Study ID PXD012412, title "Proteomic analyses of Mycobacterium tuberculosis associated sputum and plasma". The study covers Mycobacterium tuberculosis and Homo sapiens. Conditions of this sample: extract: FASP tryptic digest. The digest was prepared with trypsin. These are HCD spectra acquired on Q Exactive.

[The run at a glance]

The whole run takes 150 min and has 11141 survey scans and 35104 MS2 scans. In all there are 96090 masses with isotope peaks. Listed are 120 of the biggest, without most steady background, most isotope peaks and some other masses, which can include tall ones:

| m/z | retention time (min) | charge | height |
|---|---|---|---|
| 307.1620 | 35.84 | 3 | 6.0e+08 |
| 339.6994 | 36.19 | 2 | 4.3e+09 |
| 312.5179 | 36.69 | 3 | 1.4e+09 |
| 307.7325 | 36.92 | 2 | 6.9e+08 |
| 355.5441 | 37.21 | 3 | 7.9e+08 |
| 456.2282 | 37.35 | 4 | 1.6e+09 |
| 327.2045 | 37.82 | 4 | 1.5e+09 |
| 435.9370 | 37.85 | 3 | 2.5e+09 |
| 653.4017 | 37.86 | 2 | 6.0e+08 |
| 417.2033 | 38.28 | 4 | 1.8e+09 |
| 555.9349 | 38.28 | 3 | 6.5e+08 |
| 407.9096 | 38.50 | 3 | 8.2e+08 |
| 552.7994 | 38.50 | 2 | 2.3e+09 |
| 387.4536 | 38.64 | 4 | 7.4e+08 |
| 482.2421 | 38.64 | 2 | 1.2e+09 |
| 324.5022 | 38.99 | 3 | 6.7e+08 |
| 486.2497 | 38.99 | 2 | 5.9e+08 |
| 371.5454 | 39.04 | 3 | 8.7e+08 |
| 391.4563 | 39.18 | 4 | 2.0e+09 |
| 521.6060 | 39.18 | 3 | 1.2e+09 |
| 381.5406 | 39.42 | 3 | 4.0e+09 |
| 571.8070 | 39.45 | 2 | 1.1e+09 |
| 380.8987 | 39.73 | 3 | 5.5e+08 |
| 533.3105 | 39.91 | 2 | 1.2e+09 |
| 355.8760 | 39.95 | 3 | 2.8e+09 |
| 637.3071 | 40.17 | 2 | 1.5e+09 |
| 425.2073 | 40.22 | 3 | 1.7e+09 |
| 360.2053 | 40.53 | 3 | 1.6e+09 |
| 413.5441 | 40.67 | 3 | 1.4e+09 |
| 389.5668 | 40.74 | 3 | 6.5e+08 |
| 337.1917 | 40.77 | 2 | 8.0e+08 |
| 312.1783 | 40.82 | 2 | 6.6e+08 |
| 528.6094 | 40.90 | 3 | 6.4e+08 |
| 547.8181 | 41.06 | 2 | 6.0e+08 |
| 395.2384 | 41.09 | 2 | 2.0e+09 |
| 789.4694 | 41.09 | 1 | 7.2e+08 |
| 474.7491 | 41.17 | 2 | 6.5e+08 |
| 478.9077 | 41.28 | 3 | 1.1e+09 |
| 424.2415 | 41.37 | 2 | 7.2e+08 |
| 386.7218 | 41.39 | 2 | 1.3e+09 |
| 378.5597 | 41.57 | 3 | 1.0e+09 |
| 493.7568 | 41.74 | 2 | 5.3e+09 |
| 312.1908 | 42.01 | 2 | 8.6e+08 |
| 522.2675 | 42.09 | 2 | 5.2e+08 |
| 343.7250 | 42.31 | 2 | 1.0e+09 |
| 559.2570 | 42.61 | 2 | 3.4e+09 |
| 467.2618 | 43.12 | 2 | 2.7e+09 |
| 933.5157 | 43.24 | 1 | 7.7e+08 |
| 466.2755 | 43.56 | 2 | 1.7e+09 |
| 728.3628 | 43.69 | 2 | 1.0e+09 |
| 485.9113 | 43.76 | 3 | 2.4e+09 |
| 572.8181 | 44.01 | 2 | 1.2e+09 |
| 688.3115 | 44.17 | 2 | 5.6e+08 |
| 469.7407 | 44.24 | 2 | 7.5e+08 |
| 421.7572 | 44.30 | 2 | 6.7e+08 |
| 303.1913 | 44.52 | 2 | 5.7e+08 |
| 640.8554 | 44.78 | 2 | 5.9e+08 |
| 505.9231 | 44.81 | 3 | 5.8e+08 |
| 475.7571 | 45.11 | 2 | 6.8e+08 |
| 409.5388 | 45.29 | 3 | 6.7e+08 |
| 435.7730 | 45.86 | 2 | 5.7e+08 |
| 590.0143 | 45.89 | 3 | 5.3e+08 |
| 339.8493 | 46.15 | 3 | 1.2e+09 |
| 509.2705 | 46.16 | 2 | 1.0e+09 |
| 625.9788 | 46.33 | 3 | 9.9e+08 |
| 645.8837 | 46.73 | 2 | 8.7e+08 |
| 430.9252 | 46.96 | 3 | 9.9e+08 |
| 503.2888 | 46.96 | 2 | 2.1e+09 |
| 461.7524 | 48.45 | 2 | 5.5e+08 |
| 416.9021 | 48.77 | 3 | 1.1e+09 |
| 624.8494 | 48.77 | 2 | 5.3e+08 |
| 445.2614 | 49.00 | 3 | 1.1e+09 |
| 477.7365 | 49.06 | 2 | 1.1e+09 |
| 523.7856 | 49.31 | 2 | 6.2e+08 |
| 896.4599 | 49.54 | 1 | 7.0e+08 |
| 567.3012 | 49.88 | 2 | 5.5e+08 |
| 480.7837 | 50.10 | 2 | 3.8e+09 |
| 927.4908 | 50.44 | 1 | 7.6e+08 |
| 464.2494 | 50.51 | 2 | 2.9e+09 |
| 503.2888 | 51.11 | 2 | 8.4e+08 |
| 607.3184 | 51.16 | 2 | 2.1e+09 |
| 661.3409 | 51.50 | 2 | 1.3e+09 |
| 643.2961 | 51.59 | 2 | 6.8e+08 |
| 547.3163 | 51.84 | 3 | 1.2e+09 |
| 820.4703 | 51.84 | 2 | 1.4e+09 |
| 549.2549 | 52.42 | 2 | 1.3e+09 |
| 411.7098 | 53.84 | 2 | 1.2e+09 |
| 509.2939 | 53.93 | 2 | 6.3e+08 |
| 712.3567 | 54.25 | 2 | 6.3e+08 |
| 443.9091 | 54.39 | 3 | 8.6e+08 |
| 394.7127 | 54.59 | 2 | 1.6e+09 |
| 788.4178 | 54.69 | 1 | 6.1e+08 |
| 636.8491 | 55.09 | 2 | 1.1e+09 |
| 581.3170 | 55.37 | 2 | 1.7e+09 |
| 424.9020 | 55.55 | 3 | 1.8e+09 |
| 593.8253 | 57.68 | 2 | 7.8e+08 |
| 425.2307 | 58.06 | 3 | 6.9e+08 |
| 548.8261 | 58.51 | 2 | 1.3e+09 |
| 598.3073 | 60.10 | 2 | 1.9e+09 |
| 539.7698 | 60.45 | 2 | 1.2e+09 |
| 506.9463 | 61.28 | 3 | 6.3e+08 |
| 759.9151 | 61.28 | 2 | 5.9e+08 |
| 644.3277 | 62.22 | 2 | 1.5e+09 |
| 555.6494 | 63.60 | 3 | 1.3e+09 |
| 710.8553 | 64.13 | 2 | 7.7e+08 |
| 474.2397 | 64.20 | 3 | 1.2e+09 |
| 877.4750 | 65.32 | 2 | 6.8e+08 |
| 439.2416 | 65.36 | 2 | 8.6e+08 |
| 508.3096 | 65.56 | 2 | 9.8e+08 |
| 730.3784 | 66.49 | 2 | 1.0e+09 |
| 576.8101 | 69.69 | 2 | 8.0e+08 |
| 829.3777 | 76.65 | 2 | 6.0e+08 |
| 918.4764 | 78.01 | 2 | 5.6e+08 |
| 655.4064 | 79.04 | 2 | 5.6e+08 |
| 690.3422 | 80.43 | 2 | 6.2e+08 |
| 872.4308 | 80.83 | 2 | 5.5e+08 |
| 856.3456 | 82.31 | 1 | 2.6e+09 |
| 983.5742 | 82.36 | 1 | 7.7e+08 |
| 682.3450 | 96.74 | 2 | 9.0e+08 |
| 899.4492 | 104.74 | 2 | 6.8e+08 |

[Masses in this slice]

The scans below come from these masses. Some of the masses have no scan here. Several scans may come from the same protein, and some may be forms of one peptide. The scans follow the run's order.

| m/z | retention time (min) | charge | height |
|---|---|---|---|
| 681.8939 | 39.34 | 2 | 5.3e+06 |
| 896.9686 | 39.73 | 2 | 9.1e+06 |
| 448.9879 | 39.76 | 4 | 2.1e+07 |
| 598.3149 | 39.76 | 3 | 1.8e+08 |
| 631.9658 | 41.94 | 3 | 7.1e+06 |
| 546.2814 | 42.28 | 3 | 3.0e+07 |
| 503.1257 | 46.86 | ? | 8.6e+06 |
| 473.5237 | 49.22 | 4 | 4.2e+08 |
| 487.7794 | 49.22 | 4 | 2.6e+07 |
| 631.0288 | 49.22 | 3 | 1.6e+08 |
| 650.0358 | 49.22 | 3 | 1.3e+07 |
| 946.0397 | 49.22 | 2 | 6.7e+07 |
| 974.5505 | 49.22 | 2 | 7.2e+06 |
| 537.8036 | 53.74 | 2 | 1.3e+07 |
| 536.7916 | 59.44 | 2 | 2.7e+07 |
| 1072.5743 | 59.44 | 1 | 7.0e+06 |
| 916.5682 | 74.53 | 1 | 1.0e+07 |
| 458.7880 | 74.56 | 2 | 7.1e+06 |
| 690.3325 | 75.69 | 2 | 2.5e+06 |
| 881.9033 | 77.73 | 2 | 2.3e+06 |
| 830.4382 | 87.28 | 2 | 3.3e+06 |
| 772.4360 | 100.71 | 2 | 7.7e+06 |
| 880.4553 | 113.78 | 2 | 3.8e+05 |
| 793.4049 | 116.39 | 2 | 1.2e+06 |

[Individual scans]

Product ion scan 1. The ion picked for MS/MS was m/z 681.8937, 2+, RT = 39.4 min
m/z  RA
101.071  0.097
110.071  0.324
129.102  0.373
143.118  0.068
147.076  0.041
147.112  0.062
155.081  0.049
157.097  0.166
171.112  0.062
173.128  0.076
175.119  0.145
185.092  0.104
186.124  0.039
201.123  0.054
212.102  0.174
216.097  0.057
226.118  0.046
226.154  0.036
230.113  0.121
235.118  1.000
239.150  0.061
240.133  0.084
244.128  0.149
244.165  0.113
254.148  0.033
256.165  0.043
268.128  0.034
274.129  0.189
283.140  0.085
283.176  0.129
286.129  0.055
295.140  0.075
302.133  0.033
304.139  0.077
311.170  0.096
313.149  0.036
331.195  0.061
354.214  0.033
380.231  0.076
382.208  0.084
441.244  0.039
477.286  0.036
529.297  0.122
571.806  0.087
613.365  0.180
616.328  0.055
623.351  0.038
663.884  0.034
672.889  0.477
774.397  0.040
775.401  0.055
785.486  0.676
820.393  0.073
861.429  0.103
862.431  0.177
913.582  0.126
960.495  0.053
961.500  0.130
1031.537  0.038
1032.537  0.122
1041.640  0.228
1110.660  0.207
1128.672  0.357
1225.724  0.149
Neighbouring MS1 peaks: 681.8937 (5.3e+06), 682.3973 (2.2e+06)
Fragment matches:
y1: 175.119
y7: 785.486
y8: 913.582
y9: 1041.640
y10: 1128.672
y11: 1225.724
y11^2: 613.365
b2: 235.118
y10-H2O: 1110.660
b3-H2O: 304.139
p-H2O^2: 672.889
int. PS-CO: 157.097
int. LS-CO: 173.128
int. PS: 185.092
int. LS: 201.123
int. SQ: 216.097
int. KP: 226.154
int. PSQ-H2O: 295.140
int. PSQ: 313.149
int. QKP: 354.214
int. PSQK: 441.244
Imm-Q: 101.071
Imm-H: 110.071
Sequence: HPSQKPLSITVR
Confidence in the match: secure

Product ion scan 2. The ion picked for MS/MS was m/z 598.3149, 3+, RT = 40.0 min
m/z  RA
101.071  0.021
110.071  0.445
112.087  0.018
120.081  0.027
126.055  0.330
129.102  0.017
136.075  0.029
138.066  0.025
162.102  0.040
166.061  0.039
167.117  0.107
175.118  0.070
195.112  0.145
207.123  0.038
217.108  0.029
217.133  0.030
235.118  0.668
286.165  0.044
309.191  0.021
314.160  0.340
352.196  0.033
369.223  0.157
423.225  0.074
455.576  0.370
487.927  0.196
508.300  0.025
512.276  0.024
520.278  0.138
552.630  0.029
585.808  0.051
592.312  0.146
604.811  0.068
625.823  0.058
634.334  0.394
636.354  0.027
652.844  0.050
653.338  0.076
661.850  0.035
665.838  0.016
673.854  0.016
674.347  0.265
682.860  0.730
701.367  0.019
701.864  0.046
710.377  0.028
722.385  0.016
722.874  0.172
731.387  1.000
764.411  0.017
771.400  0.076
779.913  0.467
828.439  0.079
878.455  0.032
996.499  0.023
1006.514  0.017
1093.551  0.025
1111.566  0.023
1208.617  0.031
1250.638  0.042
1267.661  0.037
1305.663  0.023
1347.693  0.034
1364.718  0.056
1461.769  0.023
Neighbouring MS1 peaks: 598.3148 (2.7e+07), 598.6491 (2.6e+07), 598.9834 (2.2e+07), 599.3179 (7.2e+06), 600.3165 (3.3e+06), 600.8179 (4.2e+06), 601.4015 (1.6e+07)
Fragment matches:
y1: 175.118
y3: 369.223
y8^2: 512.276
y9^2: 585.808
y10: 1267.661
y10^2: 634.334
y11: 1364.718
y11^2: 682.860
y12: 1461.769
y12^2: 731.387
y12^3: 487.927
y13^2: 779.913
y13^3: 520.278
y14^2: 828.439
y14^3: 552.630
b2: 235.118
y3-NH3: 352.196
y4-NH3: 508.300
y5-NH3: 636.354
y6-NH3: 764.411
y7-NH3: 878.455
y8-NH3: 1006.514
y10-NH3: 1250.638
y10-NH3^2: 625.823
y11-NH3: 1347.693
y11-NH3^2: 674.347
y12-NH3^2: 722.874
y13-NH3^2: 771.400
b2-H2O: 217.108
b3-H2O: 314.160
a2: 207.123
p-H2O^3: 592.312
int. PP-CO: 167.117
int. PP: 195.112
Imm-Q: 101.071
Imm-H: 110.071
Imm-R-NH3: 112.087
Imm-F: 120.081
Sequence: HPPPPPFQNQQRPPR
Confidence in the match: secure

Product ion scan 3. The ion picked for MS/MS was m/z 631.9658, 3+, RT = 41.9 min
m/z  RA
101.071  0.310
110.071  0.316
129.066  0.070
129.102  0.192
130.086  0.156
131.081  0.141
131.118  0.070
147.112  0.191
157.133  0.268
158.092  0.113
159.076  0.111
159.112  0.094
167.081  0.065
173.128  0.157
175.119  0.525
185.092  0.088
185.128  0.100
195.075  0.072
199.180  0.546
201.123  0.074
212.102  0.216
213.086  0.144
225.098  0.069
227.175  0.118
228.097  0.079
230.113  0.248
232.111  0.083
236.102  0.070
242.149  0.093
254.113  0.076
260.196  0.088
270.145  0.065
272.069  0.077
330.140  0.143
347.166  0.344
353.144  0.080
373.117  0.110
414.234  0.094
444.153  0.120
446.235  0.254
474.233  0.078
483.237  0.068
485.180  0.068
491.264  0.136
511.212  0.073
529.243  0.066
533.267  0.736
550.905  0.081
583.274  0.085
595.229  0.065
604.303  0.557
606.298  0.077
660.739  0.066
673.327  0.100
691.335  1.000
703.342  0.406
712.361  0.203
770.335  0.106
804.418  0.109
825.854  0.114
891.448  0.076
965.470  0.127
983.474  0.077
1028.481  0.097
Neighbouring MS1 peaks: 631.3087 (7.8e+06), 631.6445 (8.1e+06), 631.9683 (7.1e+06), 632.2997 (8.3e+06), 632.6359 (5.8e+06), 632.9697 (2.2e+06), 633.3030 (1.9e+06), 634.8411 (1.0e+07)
Fragment matches:
y1: 147.112
y2: 260.196
y4: 491.264
y6: 703.342
y9: 1028.481
y10^2: 583.274
y13^2: 770.335
b2: 227.175
y1-H2O: 129.102
y1-NH3: 130.086
y4-NH3: 474.233
y14-NH3^2: 825.854
a2: 199.180
int. PDC[Carbamidomethyl]: 373.117
int. PDC[Carbamidomethyl]A: 444.153
Imm-Q: 101.071
Imm-H: 110.071
Sequence: LLQC[Carbamidomethyl]VDHSTHPDC[Carbamidomethyl]ALK
Confidence in the match: secure

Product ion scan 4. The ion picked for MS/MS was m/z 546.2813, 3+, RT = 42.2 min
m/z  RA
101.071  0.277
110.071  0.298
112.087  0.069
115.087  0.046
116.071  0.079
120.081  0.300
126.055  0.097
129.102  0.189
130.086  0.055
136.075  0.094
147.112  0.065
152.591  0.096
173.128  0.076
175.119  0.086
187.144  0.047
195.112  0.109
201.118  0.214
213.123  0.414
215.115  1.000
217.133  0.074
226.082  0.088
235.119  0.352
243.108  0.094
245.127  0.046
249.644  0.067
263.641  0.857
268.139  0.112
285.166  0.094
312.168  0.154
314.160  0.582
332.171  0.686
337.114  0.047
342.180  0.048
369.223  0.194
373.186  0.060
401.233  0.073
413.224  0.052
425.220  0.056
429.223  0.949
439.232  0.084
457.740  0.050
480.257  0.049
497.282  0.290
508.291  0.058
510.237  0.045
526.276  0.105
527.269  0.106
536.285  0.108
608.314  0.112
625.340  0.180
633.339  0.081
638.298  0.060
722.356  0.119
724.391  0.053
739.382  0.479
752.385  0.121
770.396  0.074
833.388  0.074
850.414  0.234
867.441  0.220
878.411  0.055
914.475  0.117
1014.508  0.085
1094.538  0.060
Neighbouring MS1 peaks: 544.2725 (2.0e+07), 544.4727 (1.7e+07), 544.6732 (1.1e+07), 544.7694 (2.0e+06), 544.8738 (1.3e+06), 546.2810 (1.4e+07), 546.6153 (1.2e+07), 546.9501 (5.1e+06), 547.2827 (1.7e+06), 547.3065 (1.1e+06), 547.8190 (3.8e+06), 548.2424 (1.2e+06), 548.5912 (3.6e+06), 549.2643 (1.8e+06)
Fragment matches:
y1: 116.071
y2: 213.123
y3: 369.223
y4: 497.282
y5: 625.340
y6: 739.382
y7: 867.441
y8: 1014.508
b2: 235.119
b3: 332.171
b4: 429.223
b4^2: 215.115
b5: 526.276
b5^2: 263.641
b6^2: 312.168
b7: 770.396
y2-H2O: 195.112
y4-NH3: 480.257
y5-NH3: 608.314
y6-NH3: 722.356
y7-NH3: 850.414
y9-NH3: 1094.538
b3-H2O: 314.160
b7-H2O: 752.385
int. PF-CO: 217.133
int. QN: 243.108
int. PF: 245.127
int. QR: 285.166
int. PPF: 342.180
int. PFQ: 373.186
int. QQR: 413.224
int. PPPF: 439.232
int. NQQR: 527.269
int. PPPPF: 536.285
int. PPPPPF: 633.339
Imm-Q: 101.071
Imm-H: 110.071
Imm-R-NH3: 112.087
Imm-F: 120.081
Sequence: HPPPPPFQNQQRPP
Confidence in the match: secure

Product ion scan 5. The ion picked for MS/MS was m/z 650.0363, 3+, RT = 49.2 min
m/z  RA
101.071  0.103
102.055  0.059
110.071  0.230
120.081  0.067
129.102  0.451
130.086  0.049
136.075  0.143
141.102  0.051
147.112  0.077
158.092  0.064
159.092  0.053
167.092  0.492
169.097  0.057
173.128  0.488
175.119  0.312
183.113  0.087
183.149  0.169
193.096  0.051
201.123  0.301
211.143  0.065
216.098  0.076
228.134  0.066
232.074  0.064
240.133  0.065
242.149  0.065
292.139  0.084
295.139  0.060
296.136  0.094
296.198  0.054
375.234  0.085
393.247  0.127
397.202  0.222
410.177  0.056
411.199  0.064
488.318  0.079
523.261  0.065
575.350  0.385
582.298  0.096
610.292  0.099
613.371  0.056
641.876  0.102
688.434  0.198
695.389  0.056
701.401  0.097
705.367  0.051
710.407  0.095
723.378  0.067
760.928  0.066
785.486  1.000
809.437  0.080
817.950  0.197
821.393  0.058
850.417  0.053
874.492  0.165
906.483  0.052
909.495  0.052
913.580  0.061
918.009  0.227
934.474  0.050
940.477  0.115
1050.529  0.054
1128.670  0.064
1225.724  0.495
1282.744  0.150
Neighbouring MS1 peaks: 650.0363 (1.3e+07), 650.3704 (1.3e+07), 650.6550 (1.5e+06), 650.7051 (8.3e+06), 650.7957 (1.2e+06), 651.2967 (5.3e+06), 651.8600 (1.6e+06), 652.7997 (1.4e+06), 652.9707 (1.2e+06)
Relative to scan 1, the neutral mass is about 585.31 Da heavier. Shared peaks include scan 1's y1, y7, y8, y10, y11 and y11^2.
Fragment matches:
y1: 175.119
y3: 375.234
y4: 488.318
y5: 575.350
y6: 688.434
y7: 785.486
y7^2: 393.247
y8: 913.580
y10: 1128.670
y11: 1225.724
y11^2: 613.371
y12^2: 710.407
y13^2: 760.928
y14^2: 817.950
y15^2: 874.492
y16^2: 918.009
b2: 201.123
b6: 723.378
y1-NH3: 158.092
y12-H2O^2: 701.401
y14-NH3^2: 809.437
y16-NH3^2: 909.495
b2-H2O: 183.113
b3-H2O: 296.198
b6-H2O: 705.367
a2: 173.128
int. PL-CO: 183.149
int. PL: 211.143
int. NT: 216.098
int. IN: 228.134
int. H[Carbamidomethyl]P: 292.139
int. TH[Carbamidomethyl]: 296.136
int. NTH[Carbamidomethyl]: 410.177
int. INTH[Carbamidomethyl]: 523.261
Imm-Q: 101.071
Imm-H: 110.071
Sequence: LSINTH[Carbamidomethyl]PSQKPLSITVR
Confidence in the match: probable

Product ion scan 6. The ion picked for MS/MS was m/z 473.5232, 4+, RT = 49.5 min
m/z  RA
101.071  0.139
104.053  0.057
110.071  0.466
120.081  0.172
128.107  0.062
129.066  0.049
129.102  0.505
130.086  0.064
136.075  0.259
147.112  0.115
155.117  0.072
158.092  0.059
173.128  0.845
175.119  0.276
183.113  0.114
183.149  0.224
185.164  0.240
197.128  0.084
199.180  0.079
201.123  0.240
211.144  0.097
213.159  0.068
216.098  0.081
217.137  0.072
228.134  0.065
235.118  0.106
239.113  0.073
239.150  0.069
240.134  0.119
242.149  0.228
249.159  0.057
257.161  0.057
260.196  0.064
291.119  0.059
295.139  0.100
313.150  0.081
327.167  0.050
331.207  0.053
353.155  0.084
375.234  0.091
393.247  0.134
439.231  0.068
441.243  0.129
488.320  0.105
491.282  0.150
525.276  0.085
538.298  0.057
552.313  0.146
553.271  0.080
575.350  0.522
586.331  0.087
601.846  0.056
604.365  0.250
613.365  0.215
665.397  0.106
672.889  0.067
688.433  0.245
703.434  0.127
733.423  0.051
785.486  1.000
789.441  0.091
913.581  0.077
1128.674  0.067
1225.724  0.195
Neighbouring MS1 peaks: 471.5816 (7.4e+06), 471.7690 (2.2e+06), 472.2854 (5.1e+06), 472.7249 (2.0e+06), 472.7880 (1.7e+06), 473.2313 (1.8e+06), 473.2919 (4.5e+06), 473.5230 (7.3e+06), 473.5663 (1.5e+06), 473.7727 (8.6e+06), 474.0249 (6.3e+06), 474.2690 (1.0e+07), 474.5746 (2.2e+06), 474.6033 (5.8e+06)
Compared with scan 5, the neutral mass is about 57.02 Da lighter. The peaks in common include scan 5's y5, y6, y7, y7^2, y8, y10, y11 and y11^2. Shifted by that mass, divided by the ion's charge: scan 5's y14^2 to 789.441.
Fragment matches:
y1: 175.119
y3: 375.234
y4: 488.320
y5: 575.350
y6: 688.433
y7: 785.486
y7^2: 393.247
y8: 913.581
y10: 1128.674
y11: 1225.724
y11^2: 613.365
y14^2: 789.441
b2: 201.123
y1-NH3: 158.092
y2-NH3: 257.161
y11-H2O^2: 604.365
y12-H2O^2: 672.889
b2-H2O: 183.113
a2: 173.128
int. PL-CO: 183.149
int. PL: 211.144
int. NT: 216.098
int. IN: 228.134
int. HP: 235.118
int. TH: 239.113
int. PSQ-H2O: 295.139
int. PSQ: 313.150
int. NTH: 353.155
int. PSQK: 441.243
int. PSQKP: 538.298
Imm-Q: 101.071
Imm-H: 110.071
Sequence: LSINTHPSQKPLSITVR
Confidence in the match: secure

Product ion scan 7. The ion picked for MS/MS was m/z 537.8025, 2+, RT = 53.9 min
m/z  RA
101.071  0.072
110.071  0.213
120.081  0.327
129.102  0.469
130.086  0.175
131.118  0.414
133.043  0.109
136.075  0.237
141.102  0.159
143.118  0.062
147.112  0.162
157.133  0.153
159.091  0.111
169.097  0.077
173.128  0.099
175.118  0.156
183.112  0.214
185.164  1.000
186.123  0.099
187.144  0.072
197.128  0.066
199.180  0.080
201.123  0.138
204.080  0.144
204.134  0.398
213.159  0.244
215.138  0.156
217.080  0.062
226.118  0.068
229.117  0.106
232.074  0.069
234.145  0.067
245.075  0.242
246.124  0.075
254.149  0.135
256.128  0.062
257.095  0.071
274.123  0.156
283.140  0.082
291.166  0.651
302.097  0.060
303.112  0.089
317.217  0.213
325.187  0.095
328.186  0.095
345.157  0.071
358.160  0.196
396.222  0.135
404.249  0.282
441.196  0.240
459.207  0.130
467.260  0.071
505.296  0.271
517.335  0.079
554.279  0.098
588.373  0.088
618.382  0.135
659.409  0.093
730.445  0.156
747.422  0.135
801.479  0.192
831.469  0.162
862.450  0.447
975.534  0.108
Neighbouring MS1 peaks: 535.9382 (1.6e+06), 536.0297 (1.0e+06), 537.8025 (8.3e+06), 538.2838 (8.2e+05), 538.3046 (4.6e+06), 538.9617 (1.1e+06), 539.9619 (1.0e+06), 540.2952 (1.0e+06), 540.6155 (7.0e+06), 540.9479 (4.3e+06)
Fragment matches:
y1: 147.112
y2: 204.134
y3: 317.217
y5: 517.335
y6: 588.373
y7: 659.409
y8: 730.445
y9: 801.479
b2: 274.123
b3: 345.157
y1-H2O: 129.102
y1-NH3: 130.086
y2-H2O: 186.123
a2: 246.124
Imm-C(cam): 133.043
Sequence: LC[Carbamidomethyl]AAAASILGK
Confidence in the match: secure

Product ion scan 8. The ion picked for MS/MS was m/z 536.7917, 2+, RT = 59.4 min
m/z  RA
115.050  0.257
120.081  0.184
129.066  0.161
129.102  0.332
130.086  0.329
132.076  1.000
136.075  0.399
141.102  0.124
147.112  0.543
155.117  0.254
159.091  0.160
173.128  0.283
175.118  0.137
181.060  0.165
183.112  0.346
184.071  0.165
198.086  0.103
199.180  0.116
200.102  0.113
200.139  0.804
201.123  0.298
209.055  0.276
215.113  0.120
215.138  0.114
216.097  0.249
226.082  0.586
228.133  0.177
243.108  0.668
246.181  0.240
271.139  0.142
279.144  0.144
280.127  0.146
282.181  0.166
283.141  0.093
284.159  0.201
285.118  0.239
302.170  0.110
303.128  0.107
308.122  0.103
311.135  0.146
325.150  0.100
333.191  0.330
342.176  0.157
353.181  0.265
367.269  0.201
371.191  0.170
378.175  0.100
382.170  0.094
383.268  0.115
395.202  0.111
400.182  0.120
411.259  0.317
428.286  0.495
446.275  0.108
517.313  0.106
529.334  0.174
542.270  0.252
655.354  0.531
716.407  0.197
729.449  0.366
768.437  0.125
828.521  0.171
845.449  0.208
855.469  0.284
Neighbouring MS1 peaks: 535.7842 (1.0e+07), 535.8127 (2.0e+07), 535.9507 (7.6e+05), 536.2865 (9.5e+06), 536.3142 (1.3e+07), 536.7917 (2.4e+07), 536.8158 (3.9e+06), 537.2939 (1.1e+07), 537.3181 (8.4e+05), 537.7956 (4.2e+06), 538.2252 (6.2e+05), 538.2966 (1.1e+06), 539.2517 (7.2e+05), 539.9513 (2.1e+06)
Fragment matches:
y1: 147.112
y2: 333.191
y3: 446.275
y4: 517.313
y6: 716.407
y7: 845.449
b2: 228.133
y1-H2O: 129.102
y1-NH3: 130.086
a2: 200.139
Imm-W: 159.091
Sequence: NLEAQALWK
Confidence in the match: secure

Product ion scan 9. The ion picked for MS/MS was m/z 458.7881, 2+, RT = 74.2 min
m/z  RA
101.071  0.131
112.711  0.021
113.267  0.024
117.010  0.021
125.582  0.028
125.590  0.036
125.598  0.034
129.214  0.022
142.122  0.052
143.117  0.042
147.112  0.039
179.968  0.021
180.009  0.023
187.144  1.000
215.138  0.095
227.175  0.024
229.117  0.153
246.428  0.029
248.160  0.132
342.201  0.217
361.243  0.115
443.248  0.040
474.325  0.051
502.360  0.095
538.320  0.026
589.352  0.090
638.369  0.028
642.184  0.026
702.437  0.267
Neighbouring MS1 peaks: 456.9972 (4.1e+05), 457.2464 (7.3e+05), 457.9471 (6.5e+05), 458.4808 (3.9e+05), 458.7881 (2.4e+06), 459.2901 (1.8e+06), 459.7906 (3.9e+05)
Fragment matches:
y1: 147.112
y2: 248.160
y3: 361.243
y4: 474.325
y5: 589.352
y6: 702.437
b2: 215.138
b4: 443.248
b5-H2O: 538.320
a2: 187.144
int. II: 227.175
int. ID: 229.117
int. IID: 342.201
Sequence: TIIDILTK
Confidence in the match: secure

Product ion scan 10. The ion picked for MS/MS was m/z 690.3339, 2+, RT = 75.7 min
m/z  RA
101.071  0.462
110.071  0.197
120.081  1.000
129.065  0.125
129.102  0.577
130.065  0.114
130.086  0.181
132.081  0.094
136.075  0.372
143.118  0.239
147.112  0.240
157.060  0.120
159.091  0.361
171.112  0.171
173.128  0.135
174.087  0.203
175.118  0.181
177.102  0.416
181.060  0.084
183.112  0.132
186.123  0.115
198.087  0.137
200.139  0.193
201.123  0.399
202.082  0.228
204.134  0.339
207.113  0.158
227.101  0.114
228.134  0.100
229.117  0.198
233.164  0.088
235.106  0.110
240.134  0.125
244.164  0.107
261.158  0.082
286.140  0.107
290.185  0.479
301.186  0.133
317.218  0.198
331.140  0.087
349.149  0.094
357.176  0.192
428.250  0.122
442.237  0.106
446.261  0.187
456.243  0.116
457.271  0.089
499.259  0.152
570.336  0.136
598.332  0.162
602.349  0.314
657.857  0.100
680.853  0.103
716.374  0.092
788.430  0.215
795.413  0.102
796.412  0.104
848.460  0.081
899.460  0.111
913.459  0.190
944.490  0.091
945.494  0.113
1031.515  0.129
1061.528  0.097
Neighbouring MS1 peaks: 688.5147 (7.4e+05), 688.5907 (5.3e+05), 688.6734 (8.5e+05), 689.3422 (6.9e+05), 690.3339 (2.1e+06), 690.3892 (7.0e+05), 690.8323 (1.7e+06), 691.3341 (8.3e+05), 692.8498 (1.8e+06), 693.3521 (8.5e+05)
Fragment matches:
y1: 147.112
y2: 204.134
y3: 317.218
y4: 446.261
y6: 602.349
y7: 788.430
y9: 1031.515
b2: 202.082
b3: 349.149
y1-H2O: 129.102
y1-NH3: 130.086
y2-H2O: 186.123
y4-H2O: 428.250
y8-NH3: 899.460
b3-H2O: 331.140
a2: 174.087
int. GVE: 286.140
Imm-Q: 101.071
Imm-F: 120.081
Imm-W: 159.091
Sequence: NSFDQWGVELGK
Confidence in the match: secure

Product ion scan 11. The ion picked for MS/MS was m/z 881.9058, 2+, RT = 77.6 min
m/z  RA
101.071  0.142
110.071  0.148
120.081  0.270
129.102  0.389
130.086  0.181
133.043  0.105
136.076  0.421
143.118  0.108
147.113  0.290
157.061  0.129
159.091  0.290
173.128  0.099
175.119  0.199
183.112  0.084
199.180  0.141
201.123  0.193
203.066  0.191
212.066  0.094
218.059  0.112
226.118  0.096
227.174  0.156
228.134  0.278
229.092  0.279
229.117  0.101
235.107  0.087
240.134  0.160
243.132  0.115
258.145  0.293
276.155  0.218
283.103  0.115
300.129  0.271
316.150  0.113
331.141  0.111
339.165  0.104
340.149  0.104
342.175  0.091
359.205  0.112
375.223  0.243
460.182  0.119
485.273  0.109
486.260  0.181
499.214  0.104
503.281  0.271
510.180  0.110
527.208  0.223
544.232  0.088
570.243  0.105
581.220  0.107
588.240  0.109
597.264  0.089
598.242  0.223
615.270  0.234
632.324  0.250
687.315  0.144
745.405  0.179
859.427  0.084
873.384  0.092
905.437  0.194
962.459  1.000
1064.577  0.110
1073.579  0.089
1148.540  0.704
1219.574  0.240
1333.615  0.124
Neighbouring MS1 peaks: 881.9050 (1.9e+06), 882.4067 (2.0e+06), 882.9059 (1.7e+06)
Fragment matches:
y1: 147.113
y2: 276.155
y3: 375.223
y4: 503.281
y5: 632.324
y6: 745.405
y7: 905.437
y8: 962.459
y9: 1148.540
y10: 1219.574
y11: 1333.615
b2: 203.066
b3: 316.150
b5: 544.232
b6: 615.270
y1-H2O: 129.102
y1-NH3: 130.086
y2-H2O: 258.145
y4-H2O: 485.273
b5-NH3: 527.208
b6-H2O: 597.264
b6-NH3: 598.242
p-NH3^2: 873.384
int. DI-CO: 201.123
int. GC[Carbamidomethyl]: 218.059
int. IN: 228.134
int. NN: 229.092
int. DI: 229.117
int. LE: 243.132
int. NNA: 300.129
int. GC[Carbamidomethyl]L: 331.141
int. INN: 342.175
int. GC[Carbamidomethyl]LE: 460.182
Imm-Q: 101.071
Imm-C(cam): 133.043
Imm-W: 159.091
Sequence: SDINNAWGC[Carbamidomethyl]LEQVEK
Confidence in the match: secure

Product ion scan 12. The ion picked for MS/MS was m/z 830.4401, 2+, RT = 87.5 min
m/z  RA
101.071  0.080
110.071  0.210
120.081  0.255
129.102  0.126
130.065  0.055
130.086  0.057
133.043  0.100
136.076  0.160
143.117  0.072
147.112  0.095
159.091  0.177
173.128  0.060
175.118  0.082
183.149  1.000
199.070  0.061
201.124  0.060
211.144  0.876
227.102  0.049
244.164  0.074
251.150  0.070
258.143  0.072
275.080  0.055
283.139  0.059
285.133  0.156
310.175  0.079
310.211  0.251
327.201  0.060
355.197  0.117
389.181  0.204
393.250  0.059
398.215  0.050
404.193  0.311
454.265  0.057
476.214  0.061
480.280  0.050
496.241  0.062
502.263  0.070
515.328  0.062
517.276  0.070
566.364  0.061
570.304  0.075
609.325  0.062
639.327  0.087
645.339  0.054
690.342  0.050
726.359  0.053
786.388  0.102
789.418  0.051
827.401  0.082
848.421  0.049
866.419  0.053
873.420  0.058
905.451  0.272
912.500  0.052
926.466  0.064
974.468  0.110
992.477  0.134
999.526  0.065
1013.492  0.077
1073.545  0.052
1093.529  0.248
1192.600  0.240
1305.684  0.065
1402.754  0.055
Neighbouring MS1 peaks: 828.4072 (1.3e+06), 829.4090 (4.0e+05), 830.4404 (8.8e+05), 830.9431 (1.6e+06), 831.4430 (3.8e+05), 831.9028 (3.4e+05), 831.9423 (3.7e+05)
Fragment matches:
y3: 404.193
y4: 517.276
y5: 645.339
y7: 905.451
y8: 992.477
y9: 1093.529
y10: 1192.600
y11: 1305.684
b3: 258.143
b4: 355.197
y8-H2O: 974.468
a4: 327.201
int. PIV: 310.211
int. PYQ: 389.181
int. SPYQ: 476.214
int. PYQI: 502.263
int. PYQIH: 639.327
int. PYQIHF: 786.388
Imm-Q: 101.071
Imm-H: 110.071
Imm-F: 120.081
Imm-Y: 136.076
Sequence: SGIPIVTSPYQIHFT
Confidence in the match: secure

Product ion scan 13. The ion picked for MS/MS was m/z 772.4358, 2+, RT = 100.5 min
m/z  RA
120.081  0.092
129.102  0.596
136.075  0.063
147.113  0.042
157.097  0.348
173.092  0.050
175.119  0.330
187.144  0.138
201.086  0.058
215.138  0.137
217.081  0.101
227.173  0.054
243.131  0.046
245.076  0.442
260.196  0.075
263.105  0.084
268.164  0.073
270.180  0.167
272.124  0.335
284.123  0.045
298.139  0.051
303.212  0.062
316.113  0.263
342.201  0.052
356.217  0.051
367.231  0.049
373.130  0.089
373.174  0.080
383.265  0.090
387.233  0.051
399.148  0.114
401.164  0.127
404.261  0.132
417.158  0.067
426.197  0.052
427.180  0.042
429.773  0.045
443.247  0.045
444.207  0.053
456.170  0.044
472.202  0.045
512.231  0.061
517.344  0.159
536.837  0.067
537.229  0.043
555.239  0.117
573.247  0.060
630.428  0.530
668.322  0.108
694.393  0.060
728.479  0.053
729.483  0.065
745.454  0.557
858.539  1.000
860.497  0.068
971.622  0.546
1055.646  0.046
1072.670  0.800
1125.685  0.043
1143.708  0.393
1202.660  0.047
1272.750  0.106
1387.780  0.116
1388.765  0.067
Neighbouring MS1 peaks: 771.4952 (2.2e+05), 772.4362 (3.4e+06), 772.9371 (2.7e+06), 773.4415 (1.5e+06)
Fragment matches:
y1: 175.119
y2: 303.212
y3: 404.261
y4: 517.344
y5: 630.428
y6: 745.454
y7: 858.539
y7^2: 429.773
y8: 971.622
y9: 1072.670
y9^2: 536.837
y10: 1143.708
y11: 1272.750
y12: 1387.780
y12^2: 694.393
b2: 157.097
b3: 272.124
b4: 401.164
b5: 472.202
b6: 573.247
y3-NH3: 387.233
y9-NH3: 1055.646
b6-H2O: 555.239
b7-H2O: 668.322
a2: 129.102
a5: 444.207
int. AT: 173.092
int. TI-CO: 187.144
int. EA: 201.086
int. TI: 215.138
int. DE-CO: 217.081
int. II: 227.173
int. DE: 245.076
int. DEA: 316.113
int. IID: 342.201
int. DEAT: 417.158
int. TIID: 443.247
Sequence: GVDEATIIDILTKR
Confidence in the match: secure

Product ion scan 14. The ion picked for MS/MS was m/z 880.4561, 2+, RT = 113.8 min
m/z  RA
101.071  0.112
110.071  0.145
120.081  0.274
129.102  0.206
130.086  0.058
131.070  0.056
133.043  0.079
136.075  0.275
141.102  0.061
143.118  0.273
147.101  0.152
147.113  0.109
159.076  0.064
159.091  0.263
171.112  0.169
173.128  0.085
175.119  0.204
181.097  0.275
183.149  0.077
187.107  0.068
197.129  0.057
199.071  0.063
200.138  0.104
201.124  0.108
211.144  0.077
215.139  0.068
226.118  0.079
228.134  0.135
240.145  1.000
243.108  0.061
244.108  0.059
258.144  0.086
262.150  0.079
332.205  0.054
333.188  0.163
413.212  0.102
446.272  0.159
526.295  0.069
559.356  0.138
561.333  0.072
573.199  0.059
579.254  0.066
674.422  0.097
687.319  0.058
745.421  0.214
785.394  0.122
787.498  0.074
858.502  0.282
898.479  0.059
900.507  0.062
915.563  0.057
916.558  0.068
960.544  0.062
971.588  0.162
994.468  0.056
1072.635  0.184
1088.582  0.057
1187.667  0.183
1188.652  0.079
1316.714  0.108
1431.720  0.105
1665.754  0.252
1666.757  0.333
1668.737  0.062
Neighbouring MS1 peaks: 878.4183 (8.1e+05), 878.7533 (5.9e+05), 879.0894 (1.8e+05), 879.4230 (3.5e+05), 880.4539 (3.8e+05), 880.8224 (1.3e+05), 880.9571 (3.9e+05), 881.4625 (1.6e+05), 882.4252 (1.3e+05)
Fragment matches:
y1: 175.119
y2: 262.150
y3: 333.188
y4: 446.272
y5: 559.356
y6: 745.421
y7: 858.502
y8: 971.588
y9: 1072.635
y10: 1187.667
y11: 1316.714
y12: 1431.720
b2: 171.112
b3: 228.134
a2: 143.118
a3: 200.138
Sequence: GLGTDEDTLIE[Carbamidomethyl]ILASR
Confidence in the match: probable

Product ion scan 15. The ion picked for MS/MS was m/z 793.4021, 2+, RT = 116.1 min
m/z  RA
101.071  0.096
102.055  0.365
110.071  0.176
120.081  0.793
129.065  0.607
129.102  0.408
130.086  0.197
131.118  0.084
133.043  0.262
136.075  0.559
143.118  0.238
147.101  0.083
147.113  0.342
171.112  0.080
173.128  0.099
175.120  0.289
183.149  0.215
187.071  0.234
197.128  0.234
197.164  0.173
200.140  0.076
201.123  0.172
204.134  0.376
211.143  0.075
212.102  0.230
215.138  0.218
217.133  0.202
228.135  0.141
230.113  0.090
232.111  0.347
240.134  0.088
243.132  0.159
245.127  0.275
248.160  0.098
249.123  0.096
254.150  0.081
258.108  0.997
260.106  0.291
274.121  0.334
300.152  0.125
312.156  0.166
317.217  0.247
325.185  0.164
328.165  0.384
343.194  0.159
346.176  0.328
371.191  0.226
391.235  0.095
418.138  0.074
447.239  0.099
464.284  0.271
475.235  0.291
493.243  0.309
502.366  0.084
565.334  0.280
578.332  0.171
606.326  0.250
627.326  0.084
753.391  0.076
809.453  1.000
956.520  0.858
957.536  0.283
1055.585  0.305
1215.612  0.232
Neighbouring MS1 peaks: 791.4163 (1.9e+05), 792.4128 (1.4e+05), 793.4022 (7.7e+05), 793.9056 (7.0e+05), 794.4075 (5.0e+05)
Fragment matches:
y1: 147.113
y2: 204.134
y3: 317.217
y4: 464.284
y5: 565.334
y7: 809.453
y8: 956.520
y9: 1055.585
y10: 1215.612
b2: 129.065
b3: 258.108
b4: 371.191
y1-H2O: 129.102
y1-NH3: 130.086
a2: 101.071
a3: 230.113
a4: 343.194
int. LG-CO: 143.118
int. LG: 171.112
int. GE: 187.071
int. EL-CO: 215.138
int. FP-CO: 217.133
int. C[Carbamidomethyl]V-CO: 232.111
int. EL: 243.132
int. FP: 245.127
int. FT: 249.123
int. C[Carbamidomethyl]V: 260.106
int. LC[Carbamidomethyl]: 274.121
int. GEL: 300.152
int. PFT-H2O: 328.165
int. PFT: 346.176
int. FPFT: 493.243
int. PFTFL: 606.326
Imm-E: 102.055
Imm-F: 120.081
Imm-C(cam): 133.043
Sequence: AGELC[Carbamidomethyl]VFPFTFLGK
Confidence in the match: secure

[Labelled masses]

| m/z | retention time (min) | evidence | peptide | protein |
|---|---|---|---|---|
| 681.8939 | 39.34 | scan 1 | HPSQKPLSITVR | C3 |
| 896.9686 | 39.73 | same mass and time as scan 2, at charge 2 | HPPPPPFQNQQRPPR | PRR4 |
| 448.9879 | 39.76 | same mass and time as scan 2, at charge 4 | HPPPPPFQNQQRPPR | PRR4 |
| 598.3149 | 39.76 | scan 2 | HPPPPPFQNQQRPPR | PRR4 |
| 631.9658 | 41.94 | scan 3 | LLQC[Carbamidomethyl]VDHSTHPDC[Carbamidomethyl]ALK | BST1 |
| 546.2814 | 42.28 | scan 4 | HPPPPPFQNQQRPP | PRR4 |
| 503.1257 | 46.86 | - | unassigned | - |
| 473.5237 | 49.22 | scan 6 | LSINTHPSQKPLSITVR | C3 |
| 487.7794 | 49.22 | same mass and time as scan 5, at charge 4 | LSINTH[Carbamidomethyl]PSQKPLSITVR | C3 |
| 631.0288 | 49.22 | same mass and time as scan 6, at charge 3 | LSINTHPSQKPLSITVR | C3 |
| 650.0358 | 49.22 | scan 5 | LSINTH[Carbamidomethyl]PSQKPLSITVR | C3 |
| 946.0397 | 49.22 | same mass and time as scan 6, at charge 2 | LSINTHPSQKPLSITVR | C3 |
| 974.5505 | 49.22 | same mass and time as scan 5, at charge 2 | LSINTH[Carbamidomethyl]PSQKPLSITVR | C3 |
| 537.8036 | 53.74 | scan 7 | LC[Carbamidomethyl]AAAASILGK | DDT (or a close relative) |
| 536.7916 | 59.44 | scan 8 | NLEAQALWK | LGALS3BP |
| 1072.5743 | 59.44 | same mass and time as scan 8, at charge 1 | NLEAQALWK | LGALS3BP |
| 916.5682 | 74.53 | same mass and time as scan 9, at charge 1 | TIIDILTK | ANXA1 |
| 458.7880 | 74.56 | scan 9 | TIIDILTK | ANXA1 |
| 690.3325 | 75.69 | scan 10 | NSFDQWGVELGK | GPI |
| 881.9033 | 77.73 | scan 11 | SDINNAWGC[Carbamidomethyl]LEQVEK | ACTN1 |
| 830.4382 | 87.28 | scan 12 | SGIPIVTSPYQIHFT | C3 |
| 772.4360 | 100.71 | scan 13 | GVDEATIIDILTKR | ANXA1 |
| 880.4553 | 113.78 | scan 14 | GLGTDEDTLIE[Carbamidomethyl]ILASR | ANXA1 |
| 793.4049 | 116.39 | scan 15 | AGELC[Carbamidomethyl]VFPFTFLGK | MMP9 |

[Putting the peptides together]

- Scans 1, 5, 6 and 12: 3 peptides of Complement C3 (C3, P01024). These scans cover residues 344-358 and 409-425 of its 1663 residues.
- Scans 2 and 4: 2 peptides of Proline-rich protein 4 (PRR4, Q16378). These scans cover residues 82-96 of its 134 residues.
- Scans 9, 13 and 14: 3 peptides of Annexin A1 (ANXA1, P04083). These scans cover residues 59-72 and 129-144 of its 346 residues.